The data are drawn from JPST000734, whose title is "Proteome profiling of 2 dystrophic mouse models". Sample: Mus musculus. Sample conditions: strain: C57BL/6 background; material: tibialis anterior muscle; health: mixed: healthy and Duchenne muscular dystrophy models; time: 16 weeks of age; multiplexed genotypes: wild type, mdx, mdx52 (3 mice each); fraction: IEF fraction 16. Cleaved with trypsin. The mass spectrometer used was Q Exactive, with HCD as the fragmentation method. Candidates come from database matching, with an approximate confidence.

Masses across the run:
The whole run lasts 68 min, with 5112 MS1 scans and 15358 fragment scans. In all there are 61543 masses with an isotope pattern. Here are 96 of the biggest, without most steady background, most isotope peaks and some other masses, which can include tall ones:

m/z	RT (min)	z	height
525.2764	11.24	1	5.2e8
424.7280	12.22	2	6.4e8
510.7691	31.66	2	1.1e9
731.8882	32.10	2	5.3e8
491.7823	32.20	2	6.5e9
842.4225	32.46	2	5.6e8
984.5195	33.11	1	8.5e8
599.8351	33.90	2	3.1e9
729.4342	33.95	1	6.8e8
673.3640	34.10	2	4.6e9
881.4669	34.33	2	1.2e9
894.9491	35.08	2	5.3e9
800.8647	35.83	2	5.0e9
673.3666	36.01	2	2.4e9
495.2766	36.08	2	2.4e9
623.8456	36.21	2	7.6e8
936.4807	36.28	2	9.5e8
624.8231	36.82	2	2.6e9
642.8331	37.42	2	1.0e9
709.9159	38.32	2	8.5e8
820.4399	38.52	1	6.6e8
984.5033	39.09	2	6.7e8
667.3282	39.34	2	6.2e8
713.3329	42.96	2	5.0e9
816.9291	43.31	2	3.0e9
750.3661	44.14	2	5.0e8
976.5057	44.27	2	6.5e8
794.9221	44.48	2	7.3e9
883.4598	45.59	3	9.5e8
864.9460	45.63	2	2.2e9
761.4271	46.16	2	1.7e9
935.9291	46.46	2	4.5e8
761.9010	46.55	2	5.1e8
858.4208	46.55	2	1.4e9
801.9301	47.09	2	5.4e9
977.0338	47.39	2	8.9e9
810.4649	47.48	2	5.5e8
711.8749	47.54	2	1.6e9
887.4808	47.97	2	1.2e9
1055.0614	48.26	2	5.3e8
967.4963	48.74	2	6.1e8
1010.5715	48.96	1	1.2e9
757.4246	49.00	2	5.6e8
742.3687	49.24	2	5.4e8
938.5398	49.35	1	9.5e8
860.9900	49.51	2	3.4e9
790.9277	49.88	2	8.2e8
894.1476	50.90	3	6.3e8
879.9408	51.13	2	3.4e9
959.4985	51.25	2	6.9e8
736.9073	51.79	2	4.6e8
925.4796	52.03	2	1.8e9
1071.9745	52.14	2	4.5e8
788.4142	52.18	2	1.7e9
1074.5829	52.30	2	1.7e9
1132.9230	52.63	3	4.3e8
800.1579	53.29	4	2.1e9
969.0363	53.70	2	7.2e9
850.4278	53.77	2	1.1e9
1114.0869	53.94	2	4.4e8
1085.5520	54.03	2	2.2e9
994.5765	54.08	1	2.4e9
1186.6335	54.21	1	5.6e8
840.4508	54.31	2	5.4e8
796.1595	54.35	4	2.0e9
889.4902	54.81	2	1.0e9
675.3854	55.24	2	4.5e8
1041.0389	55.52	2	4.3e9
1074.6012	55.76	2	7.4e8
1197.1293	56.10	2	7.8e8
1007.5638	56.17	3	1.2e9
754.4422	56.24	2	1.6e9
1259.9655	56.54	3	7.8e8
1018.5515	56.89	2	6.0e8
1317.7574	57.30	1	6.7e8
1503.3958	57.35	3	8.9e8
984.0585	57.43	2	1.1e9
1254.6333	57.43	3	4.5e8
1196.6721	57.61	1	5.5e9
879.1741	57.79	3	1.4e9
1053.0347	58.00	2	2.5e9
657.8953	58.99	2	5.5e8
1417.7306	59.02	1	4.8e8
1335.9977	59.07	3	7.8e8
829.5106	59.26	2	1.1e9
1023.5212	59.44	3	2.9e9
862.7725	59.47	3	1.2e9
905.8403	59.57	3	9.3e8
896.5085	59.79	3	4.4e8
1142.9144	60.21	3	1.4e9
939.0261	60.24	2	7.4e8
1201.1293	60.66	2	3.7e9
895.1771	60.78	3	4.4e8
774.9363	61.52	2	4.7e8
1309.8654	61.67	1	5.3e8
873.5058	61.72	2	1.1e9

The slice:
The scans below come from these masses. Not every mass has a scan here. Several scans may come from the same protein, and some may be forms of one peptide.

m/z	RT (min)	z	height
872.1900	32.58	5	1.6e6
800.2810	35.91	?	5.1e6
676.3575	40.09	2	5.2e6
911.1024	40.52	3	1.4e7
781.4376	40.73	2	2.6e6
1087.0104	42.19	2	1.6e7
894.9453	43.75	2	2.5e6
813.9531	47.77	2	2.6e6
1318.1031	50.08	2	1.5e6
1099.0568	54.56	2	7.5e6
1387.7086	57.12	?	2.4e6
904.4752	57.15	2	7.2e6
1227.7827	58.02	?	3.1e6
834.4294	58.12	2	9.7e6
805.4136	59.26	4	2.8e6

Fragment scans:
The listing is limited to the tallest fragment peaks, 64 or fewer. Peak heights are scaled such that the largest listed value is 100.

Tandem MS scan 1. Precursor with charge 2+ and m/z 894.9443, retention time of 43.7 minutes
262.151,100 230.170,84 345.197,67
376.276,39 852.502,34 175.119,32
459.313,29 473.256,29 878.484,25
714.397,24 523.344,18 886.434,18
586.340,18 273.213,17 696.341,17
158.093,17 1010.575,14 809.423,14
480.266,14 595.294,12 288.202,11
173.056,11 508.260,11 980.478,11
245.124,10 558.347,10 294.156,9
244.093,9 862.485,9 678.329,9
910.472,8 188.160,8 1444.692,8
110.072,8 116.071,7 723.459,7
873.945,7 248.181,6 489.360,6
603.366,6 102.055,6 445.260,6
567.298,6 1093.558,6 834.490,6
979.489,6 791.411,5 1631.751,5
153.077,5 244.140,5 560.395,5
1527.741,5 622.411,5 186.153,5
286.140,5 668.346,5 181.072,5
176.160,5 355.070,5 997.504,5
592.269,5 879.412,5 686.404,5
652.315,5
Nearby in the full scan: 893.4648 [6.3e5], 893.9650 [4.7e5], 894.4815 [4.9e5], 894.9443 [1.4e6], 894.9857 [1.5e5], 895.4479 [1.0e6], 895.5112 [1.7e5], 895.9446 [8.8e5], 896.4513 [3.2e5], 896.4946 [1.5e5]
Assignments: 158.093 [y1-NH3]; 175.119 [y1]; 230.170 [intact tag]; 244.093 [int. QD]; 244.140 [y2-H2O]; 245.124 [y2-NH3]; 262.151 [y2]; 345.197 [b1]; 480.266 [a2]; 508.260 [b2]; 567.298 [a3]; 592.269 [y5]; 595.294 [b3]; 668.346 [a4]; 678.329 [b4-H2O]; 696.341 [b4]; 791.411 [b5-H2O]; 809.423 [b5]; 879.412 [y8]; 886.434 [prec-NH3²⁺]; 910.472 [b6]; 979.489 [b7-H2O]; 997.504 [b7]; 1093.558 [y10]; 1444.692 [y13]; 1527.741 [b12]
Candidate sequences: {"[+229.1629]-DYSTLTSLSSQDSR": "99%"}

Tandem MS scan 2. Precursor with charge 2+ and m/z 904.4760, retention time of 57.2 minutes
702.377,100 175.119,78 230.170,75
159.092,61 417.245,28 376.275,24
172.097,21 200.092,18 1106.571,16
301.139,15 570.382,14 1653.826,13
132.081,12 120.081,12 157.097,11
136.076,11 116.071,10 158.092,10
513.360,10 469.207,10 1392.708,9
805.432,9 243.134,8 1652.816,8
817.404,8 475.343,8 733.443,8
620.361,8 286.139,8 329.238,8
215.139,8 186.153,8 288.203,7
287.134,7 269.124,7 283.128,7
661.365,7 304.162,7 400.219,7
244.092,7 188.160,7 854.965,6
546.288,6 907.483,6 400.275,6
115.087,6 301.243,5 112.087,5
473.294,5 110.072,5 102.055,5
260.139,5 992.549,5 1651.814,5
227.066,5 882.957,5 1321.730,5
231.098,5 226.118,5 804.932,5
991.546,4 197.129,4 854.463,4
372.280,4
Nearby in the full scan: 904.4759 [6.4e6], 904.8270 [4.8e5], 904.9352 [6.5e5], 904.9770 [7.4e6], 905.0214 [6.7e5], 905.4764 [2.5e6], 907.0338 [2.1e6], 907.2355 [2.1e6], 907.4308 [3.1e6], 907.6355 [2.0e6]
Assignments: 102.055 [imm(E)]; 112.087 [imm(R-NH3)]; 120.081 [imm(F)]; 157.097 [int. GV]; 158.092 [y1-NH3]; 159.092 [imm(W)]; 175.119 [y1]; 215.139 [int. EI-CO]; 230.170 [intact tag]; 243.134 [int. EI]; 286.139 [int. GVE]; 287.134 [y2-NH3]; 301.243 [a1]; 304.162 [y2]; 329.238 [b1]; 400.219 [y3-NH3]; 417.245 [y3]; 546.288 [y4]; 702.377 [y6]; 817.404 [y7]; 991.546 [b5]; 992.549 [b5 13C]; 1106.571 [b6]
Candidate sequences: {"[+229.1629]-VTWFK[+100.0160]DGVEIER": "90%"}

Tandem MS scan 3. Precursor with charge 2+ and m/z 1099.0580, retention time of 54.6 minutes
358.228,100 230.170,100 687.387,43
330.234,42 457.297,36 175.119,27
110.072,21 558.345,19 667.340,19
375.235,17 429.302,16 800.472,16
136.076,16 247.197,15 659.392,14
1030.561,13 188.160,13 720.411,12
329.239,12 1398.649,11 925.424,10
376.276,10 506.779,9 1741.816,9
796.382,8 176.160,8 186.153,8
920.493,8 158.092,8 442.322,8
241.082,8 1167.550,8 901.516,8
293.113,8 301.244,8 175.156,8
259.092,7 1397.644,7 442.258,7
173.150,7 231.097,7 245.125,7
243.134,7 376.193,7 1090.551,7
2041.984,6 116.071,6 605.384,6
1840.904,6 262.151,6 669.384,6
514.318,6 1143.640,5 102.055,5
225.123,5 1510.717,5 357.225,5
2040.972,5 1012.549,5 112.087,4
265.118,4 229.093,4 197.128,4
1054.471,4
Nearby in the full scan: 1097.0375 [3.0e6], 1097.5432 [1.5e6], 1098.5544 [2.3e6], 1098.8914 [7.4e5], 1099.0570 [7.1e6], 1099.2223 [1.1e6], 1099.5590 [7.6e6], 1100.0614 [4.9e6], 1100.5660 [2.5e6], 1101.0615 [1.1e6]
Assignments: 102.055 [imm(E)]; 112.087 [imm(R-NH3)]; 136.076 [imm(Y)]; 158.092 [y1-NH3]; 175.119 [y1]; 225.123 [int. EI-H2O]; 230.170 [intact tag]; 231.097 [int. TE]; 241.082 [int. EE-H2O]; 243.134 [int. EI]; 245.125 [y2-NH3]; 259.092 [int. EE]; 262.151 [y2]; 265.118 [int. EY-CO]; 293.113 [int. EY]; 330.234 [a1]; 357.225 [y3-H2O]; 358.228 [b1]; 375.235 [y3]; 429.302 [a2]; 457.297 [b2]; 558.345 [b3]; 659.392 [a4]; 667.340 [y5]; 687.387 [b4]; 796.382 [y6]; 800.472 [b5]; 901.516 [b6]; 925.424 [y7]; 1012.549 [b7-H2O]; 1030.561 [b7]; 1054.471 [y8]; 1090.551 [prec-NH3²⁺]; 1143.640 [b8]; 1167.550 [y9]; 1397.644 [y11]; 1398.649 [y11 13C]; 1510.717 [y12]
Candidate sequences: {"[+229.1629]-QVTEITEIEEEYEISR": "99%"}

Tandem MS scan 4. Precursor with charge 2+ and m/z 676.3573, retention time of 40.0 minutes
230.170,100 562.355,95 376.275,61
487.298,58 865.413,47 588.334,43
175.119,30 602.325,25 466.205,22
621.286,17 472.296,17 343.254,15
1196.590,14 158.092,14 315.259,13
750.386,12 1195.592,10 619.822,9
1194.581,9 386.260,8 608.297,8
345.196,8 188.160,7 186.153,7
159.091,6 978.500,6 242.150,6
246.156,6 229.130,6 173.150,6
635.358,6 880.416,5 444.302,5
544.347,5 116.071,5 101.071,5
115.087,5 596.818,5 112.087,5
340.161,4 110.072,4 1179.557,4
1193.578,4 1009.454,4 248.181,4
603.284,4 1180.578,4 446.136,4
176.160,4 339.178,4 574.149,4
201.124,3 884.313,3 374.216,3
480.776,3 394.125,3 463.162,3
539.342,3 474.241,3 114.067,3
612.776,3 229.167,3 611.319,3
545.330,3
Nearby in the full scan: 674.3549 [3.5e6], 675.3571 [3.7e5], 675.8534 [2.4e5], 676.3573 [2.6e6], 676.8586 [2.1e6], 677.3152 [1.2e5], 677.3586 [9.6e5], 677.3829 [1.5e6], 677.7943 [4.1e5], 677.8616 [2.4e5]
Assignments: 101.071 [imm(Q)]; 112.087 [imm(R-NH3)]; 158.092 [y1-NH3]; 175.119 [y1]; 229.130 [y2-NH3]; 230.170 [intact tag]; 246.156 [y2]; 315.259 [a1]; 343.254 [b1]; 374.216 [y3]; 394.125 [int. YDD]; 444.302 [a2]; 472.296 [b2]; 487.298 [y4]; 602.325 [y5]; 635.358 [b3]; 750.386 [b4]; 865.413 [b5]; 880.416 [y7]; 978.500 [b6]; 1009.454 [y8]
Candidate sequences: {"[+229.1629]-LEYDDIQAR": "99%"}

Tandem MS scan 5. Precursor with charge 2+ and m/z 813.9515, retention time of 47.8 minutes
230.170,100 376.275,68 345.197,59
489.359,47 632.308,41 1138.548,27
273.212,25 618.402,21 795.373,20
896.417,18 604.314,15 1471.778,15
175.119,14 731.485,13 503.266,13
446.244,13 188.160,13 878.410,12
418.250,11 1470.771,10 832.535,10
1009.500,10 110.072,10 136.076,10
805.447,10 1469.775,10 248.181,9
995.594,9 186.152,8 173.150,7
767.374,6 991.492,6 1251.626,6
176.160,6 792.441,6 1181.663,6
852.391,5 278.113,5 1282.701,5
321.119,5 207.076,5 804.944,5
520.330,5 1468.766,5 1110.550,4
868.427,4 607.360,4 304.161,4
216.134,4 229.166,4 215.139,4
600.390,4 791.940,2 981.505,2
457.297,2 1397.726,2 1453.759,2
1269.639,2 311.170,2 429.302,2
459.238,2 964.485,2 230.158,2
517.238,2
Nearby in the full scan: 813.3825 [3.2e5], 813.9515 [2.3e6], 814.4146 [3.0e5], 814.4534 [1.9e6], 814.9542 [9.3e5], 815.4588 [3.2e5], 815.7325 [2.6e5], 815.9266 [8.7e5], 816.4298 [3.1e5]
Assignments: 136.076 [imm(Y)]; 215.139 [int. TL]; 230.170 [intact tag]; 345.197 [b1]; 376.275 [y1]; 418.250 [a2]; 446.244 [b2]; 489.359 [y2]; 503.266 [b3]; 600.390 [y3-H2O]; 604.314 [a4]; 618.402 [y3]; 632.308 [b4]; 731.485 [y4]; 767.374 [a5]; 795.373 [b5]; 804.944 [prec-H2O²⁺]; 805.447 [prec-NH3²⁺]; 832.535 [y5]; 868.427 [a6]; 878.410 [b6-H2O]; 896.417 [b6]; 981.505 [a7]; 991.492 [b7-H2O]; 995.594 [y6]; 1009.500 [b7]; 1110.550 [a8]; 1138.548 [b8]; 1181.663 [y8]; 1251.626 [b9]; 1282.701 [y9]
Candidate sequences: {"[+229.1629]-DTGEYTLELK[+229.1629]": "99%"}

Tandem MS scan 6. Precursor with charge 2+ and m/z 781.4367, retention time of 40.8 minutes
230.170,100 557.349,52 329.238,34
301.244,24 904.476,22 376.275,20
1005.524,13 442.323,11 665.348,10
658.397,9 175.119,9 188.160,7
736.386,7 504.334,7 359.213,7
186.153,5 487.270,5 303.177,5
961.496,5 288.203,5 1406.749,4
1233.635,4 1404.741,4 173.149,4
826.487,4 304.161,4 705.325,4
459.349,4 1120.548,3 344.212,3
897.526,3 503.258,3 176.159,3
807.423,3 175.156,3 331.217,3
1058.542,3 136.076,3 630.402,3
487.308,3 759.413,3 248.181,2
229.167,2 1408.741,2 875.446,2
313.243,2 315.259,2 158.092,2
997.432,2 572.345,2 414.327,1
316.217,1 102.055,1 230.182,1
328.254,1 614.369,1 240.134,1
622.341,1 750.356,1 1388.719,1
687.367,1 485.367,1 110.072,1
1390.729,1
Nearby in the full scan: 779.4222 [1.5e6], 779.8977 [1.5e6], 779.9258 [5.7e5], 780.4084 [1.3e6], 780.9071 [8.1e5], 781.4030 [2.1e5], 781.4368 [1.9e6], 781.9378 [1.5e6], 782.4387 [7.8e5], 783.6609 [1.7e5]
Assignments: 230.170 [intact tag]; 240.134 [int. PAA]; 301.244 [a1]; 329.238 [b1]; 376.275 [y1]; 414.327 [a2]; 442.323 [b2]; 487.308 [y2-H2O]; 557.349 [b3]; 630.402 [a4]; 658.397 [b4]; 665.348 [y3]; 736.386 [y4]; 807.423 [y5]; 826.487 [b6]; 897.526 [b7]; 904.476 [y6]; 1005.524 [y7]; 1120.548 [y8]; 1233.635 [y9]
Candidate sequences: {"[+229.1629]-VLDTPAAC[+57.0215]Q[+0.9840]K[+229.1629]": "98%"}

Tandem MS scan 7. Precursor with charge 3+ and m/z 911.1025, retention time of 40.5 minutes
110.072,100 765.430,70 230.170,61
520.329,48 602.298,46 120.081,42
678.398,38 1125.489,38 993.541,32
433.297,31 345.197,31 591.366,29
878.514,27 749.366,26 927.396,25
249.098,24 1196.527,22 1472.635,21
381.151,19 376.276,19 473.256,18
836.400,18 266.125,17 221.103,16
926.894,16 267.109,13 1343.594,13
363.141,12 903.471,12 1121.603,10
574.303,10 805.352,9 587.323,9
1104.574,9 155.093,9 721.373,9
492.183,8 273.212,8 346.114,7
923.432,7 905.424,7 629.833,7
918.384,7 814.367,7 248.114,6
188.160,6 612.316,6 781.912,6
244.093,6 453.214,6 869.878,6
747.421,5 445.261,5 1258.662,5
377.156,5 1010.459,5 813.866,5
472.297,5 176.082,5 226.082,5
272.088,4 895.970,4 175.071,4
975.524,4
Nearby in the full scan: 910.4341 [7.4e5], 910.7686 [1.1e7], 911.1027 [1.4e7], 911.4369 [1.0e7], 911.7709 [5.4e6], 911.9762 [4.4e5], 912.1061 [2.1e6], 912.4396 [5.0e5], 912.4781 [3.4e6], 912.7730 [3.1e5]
Assignments: 110.072 [imm(H)]; 120.081 [imm(F)]; 175.071 [int. SS]; 230.170 [intact tag]; 244.093 [int. QD]; 249.098 [int. EH-H2O]; 266.125 [int. HQ]; 267.109 [int. EH]; 345.197 [b1]; 376.276 [y1]; 381.151 [int. HQD]; 433.297 [y2]; 445.261 [a2]; 473.256 [b2]; 520.329 [y3]; 574.303 [a3]; 591.366 [y4]; 602.298 [b3]; 629.833 [y10²⁺]; 678.398 [y5]; 721.373 [a4]; 747.421 [y6-H2O]; 749.366 [b4]; 765.430 [y6]; 805.352 [b12²⁺]; 836.400 [b5]; 878.514 [y7]; 905.424 [b6-H2O]; 918.384 [b14-NH3²⁺]; 923.432 [b6]; 926.894 [b14²⁺]; 927.396 [b14²⁺ 13C]; 975.524 [y8-H2O]; 993.541 [y8]; 1010.459 [b7]; 1104.574 [y9-NH3]; 1121.603 [y9]; 1125.489 [b8]; 1196.527 [b9]; 1258.662 [y10]; 1343.594 [b10]; 1472.635 [b11]
Candidate sequences: {"[+229.1629]-DQEFSSSDAFEHQDISSASGK[+229.1629] isolated at M+1": "99%"}

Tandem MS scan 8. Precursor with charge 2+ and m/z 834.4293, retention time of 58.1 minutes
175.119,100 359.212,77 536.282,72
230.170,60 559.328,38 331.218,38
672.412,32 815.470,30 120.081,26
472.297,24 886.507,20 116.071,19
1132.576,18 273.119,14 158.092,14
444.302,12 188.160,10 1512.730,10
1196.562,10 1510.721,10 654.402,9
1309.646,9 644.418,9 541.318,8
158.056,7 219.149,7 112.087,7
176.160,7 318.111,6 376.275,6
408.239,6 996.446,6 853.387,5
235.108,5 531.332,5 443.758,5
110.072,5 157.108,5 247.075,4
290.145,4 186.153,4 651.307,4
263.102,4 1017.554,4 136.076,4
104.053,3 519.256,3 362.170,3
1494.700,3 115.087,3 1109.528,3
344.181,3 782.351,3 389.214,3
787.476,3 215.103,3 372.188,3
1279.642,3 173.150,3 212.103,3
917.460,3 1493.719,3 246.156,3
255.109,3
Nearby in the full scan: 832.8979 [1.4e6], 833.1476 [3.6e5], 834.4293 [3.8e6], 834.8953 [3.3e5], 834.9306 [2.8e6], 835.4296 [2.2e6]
Assignments: 104.053 [imm(M)]; 112.087 [imm(R-NH3)]; 120.081 [imm(F)]; 157.108 [y1-H2O]; 158.092 [y1-NH3]; 175.119 [y1]; 215.103 [int. E[+14.0157]A]; 230.170 [intact tag]; 235.108 [int. DF-CO]; 247.075 [int. MD]; 263.102 [int. DF]; 273.119 [y2-NH3]; 290.145 [y2]; 318.111 [int. AMD]; 331.218 [a1]; 344.181 [int. SLE[+14.0157]]; 359.212 [b1]; 362.170 [int. DFV]; 372.188 [y3-NH3]; 389.214 [y3]; 444.302 [a2]; 472.297 [b2]; 519.256 [y4-NH3]; 531.332 [a3]; 536.282 [y4]; 541.318 [b3-H2O]; 559.328 [b3]; 644.418 [a4]; 651.307 [y5]; 654.402 [b4-H2O]; 672.412 [b4]; 782.351 [y6]; 787.476 [a5]; 815.470 [b5]; 853.387 [y7]; 886.507 [b6]; 996.446 [y8]; 1017.554 [b7]; 1109.528 [y9]; 1132.576 [b8]; 1196.562 [y10]; 1279.642 [b9]; 1309.646 [y11]
Candidate sequences: {"[+229.1629]-EISLE[+14.0157]AMDFVDR": "90%"}

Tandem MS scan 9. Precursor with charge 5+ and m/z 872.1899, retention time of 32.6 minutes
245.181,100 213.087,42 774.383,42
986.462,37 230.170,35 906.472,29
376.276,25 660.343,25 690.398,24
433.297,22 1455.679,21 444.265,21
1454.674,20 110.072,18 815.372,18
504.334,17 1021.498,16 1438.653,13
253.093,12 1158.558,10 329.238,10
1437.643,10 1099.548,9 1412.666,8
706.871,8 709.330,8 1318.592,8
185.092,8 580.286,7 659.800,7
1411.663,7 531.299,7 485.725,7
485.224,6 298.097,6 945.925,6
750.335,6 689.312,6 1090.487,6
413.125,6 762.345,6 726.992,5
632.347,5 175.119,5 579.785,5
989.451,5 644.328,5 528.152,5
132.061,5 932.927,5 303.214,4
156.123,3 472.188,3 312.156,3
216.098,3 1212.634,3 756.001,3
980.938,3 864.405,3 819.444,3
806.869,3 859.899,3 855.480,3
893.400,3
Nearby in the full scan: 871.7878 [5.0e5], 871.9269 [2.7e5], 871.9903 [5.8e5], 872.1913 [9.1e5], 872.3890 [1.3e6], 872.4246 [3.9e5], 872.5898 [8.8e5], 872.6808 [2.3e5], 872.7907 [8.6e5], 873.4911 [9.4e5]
Assignments: 110.072 [imm(H)]; 185.092 [int. SP]; 213.087 [int. PD]; 216.098 [int. SQ]; 230.170 [intact tag]; 253.093 [int. DH]; 298.097 [int. HC[+57.0215]]; 312.156 [int. PDV]; 329.238 [b1]; 376.276 [y1]; 413.125 [int. HC[+57.0215]D]; 444.265 [b2]; 472.188 [int. PDVC[+57.0215]]; 504.334 [y2]; 528.152 [int. C[+57.0215]DHD]; 531.299 [b3]; 579.785 [y8²⁺]; 580.286 [y8²⁺ 13C]; 632.347 [a4]; 659.800 [y9²⁺]; 660.343 [b4]; 690.398 [y4]; 709.330 [y10²⁺]; 726.992 [b17³⁺]; 756.001 [b18³⁺]; 774.383 [b5]; 815.372 [y12²⁺]; 819.444 [y5]; 893.400 [y14-H2O²⁺]; 906.472 [y6]; 945.925 [y15²⁺]; 980.938 [b15-NH3²⁺]; 986.462 [b7]; 989.451 [b15²⁺]; 1021.498 [y7]; 1099.548 [b8]; 1158.558 [y8]; 1212.634 [b9]; 1318.592 [y9]
Candidate sequences: {"[+229.1629]-VDSENPDILTHC[+57.0215]DHDSNSQASSSPDVC[+57.0215]HDSEGEQK[+229.1629] isolated at M+2": "95%"}

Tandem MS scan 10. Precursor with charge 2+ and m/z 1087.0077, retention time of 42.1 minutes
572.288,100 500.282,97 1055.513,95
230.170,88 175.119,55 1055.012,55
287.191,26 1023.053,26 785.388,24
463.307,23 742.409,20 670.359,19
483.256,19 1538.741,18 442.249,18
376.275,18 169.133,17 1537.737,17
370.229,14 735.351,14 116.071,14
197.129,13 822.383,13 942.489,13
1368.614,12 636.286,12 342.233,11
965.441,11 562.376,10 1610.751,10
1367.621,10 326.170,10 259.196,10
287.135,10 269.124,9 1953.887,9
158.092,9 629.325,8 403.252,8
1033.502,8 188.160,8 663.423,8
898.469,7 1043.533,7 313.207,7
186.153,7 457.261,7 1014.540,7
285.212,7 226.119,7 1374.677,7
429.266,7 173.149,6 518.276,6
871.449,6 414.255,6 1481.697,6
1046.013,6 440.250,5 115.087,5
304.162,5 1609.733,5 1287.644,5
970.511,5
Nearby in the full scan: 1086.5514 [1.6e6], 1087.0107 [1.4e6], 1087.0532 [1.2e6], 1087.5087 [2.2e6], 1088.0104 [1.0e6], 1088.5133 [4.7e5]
Assignments: 158.092 [y1-NH3]; 175.119 [y1]; 230.170 [intact tag]; 259.196 [a1]; 287.135 [y2-NH3]; 287.191 [b1]; 304.162 [y2]; 326.170 [int. EPV]; 370.229 [b2-CH4SO]; 457.261 [b3-CH4SO]; 483.256 [y4-NH3]; 500.282 [y4]; 572.288 [b4-CH4SO]; 629.325 [y5]; 636.286 [b4]; 735.351 [b5-CH4SO]; 742.409 [y6]; 822.383 [b6-CH4SO]; 871.449 [y7]; 942.489 [y8]; 965.441 [b7-CH4SO]; 1043.533 [y9]; 1055.012 [prec-CH4SO²⁺]; 1055.513 [prec-CH4SO²⁺ 13C]; 1287.644 [y11]; 1367.621 [b11-CH4SO]; 1368.614 [b11-CH4SO 13C]; 1374.677 [y12]; 1537.737 [y13]; 1538.741 [y13 13C]; 1609.733 [b13-CH4SO]
Candidate sequences: {"[+229.1629]-GM[+15.9949]SDYSE[+14.0157]TTAEIEPVER": "85%"}

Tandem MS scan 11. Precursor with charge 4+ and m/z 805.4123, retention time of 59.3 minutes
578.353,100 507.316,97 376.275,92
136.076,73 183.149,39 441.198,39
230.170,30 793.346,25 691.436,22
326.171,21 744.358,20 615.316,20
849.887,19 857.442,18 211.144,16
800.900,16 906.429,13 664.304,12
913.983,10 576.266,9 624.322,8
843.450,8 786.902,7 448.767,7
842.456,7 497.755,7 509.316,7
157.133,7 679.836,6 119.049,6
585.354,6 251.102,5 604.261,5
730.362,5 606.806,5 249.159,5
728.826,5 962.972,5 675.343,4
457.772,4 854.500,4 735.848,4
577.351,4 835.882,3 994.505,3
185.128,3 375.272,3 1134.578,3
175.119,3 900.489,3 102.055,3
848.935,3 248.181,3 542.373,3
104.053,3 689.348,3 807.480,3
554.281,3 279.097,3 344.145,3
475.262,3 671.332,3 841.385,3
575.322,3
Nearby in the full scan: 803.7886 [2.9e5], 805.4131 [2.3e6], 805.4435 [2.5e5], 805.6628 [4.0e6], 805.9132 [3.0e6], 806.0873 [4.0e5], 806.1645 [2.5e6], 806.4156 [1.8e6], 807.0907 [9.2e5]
Assignments: 102.055 [imm(E)]; 104.053 [imm(M)]; 136.076 [imm(Y)]; 157.133 [int. LA-CO]; 183.149 [int. LP-CO]; 185.128 [int. LA]; 211.144 [int. LP]; 230.170 [intact tag]; 251.102 [int. DY-CO]; 279.097 [int. DY]; 326.171 [int. PID]; 344.145 [int. IDD]; 376.275 [y1]; 441.198 [int. PIDD]; 448.767 [b6-H3PO4²⁺]; 497.755 [b6²⁺]; 507.316 [y2]; 542.373 [b2]; 578.353 [y3]; 604.261 [int. PIDDY]; 615.316 [b9-H3PO4²⁺]; 664.304 [b9²⁺]; 679.836 [b10-H3PO4²⁺]; 691.436 [y4]; 728.826 [b10²⁺]; 744.358 [b11-H3PO4²⁺]; 793.346 [b11²⁺]; 800.900 [prec-H2O⁴⁺]; 849.887 [b12²⁺]; 854.500 [y5]; 857.442 [b13-H3PO4²⁺]; 906.429 [b13²⁺]; 913.983 [b14-H3PO4²⁺]; 962.972 [b14²⁺]; 994.505 [b6]
Candidate sequences: {"[+229.1629]-RRS[+79.9663]LGDMSDEELLLPIDDYLAMK[+229.1629]": "85%"}

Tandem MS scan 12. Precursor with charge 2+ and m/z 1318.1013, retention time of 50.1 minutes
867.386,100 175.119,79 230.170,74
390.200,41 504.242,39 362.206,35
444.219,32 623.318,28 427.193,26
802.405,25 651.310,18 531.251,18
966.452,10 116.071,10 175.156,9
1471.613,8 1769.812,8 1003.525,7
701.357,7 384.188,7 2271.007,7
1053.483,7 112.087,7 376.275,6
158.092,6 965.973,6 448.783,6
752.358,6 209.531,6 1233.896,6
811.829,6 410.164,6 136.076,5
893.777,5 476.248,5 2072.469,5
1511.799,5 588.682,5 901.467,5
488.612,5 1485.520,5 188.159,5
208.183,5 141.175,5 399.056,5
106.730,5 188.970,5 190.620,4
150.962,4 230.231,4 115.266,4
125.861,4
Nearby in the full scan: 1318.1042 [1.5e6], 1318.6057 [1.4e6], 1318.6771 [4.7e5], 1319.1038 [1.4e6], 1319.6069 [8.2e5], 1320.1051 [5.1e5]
Assignments: 112.087 [imm(R-NH3)]; 136.076 [imm(Y)]; 158.092 [y1-NH3]; 175.119 [y1]; 230.170 [intact tag]; 362.206 [a1]; 390.200 [b1]; 427.193 [y4-NH3]; 444.219 [y4]; 476.248 [a2]; 504.242 [b2]; 531.251 [y5]; 623.318 [a3]; 651.310 [b3]; 701.357 [y7]; 752.358 [b4]; 802.405 [y8]; 867.386 [b5]; 901.467 [y9]; 966.452 [b6]; 1053.483 [b7]; 2271.007 [b18-H2O]
Candidate sequences: {"[+229.1629]-C[+57.0215]NFTDVSEC[+57.0215]QYTVTGLSPGDR": "99%"}

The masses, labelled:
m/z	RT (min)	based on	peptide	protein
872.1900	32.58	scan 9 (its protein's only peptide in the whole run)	[+229.1629]-VDSENPDILTHC[+57.0215]DHDSNSQASSSPDVC[+57.0215]HDSEGEQK[+229.1629] isolated at M+2	Prune2 (rests on one peptide)
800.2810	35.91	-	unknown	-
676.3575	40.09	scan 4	[+229.1629]-LEYDDIQAR	Ttn
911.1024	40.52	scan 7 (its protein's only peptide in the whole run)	[+229.1629]-DQEFSSSDAFEHQDISSASGK[+229.1629] isolated at M+1	Prune2 (rests on one peptide)
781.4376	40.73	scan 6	[+229.1629]-VLDTPAAC[+57.0215]Q[+0.9840]K[+229.1629]	Ttn
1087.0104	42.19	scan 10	[+229.1629]-GM[+15.9949]SDYSE[+14.0157]TTAEIEPVER	Ttn
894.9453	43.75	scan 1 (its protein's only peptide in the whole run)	[+229.1629]-DYSTLTSLSSQDSR	Itgb4 (rests on one peptide)
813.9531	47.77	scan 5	[+229.1629]-DTGEYTLELK[+229.1629]	Ttn
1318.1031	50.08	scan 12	[+229.1629]-C[+57.0215]NFTDVSEC[+57.0215]QYTVTGLSPGDR	Ttn
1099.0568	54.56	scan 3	[+229.1629]-QVTEITEIEEEYEISR	Ttn
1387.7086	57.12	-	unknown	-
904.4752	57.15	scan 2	[+229.1629]-VTWFK[+100.0160]DGVEIER	Ttn
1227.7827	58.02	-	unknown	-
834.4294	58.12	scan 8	[+229.1629]-EISLE[+14.0157]AMDFVDR	Ttn
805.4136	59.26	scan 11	[+229.1629]-RRS[+79.9663]LGDMSDEELLLPIDDYLAMK[+229.1629]	Ttn

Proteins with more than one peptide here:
- Scans 2, 3, 4, 5, 6, 8, 10, 11 and 12: 9 peptides of Titin (Ttn, A2ASS6). These scans cover residues 29151-29160, 29692-29712, 29779-29790, 31213-31229, 31594-31603, 32024-32032, 33262-33273, 33873-33895 and 34029-34044 of its 35213 residues.
- Scans 7 and 9: 2 peptides of Protein prune homolog 2 (Prune2, Q52KR3). These scans cover residues 1353-1373 and 2064-2098 of its 3084 residues.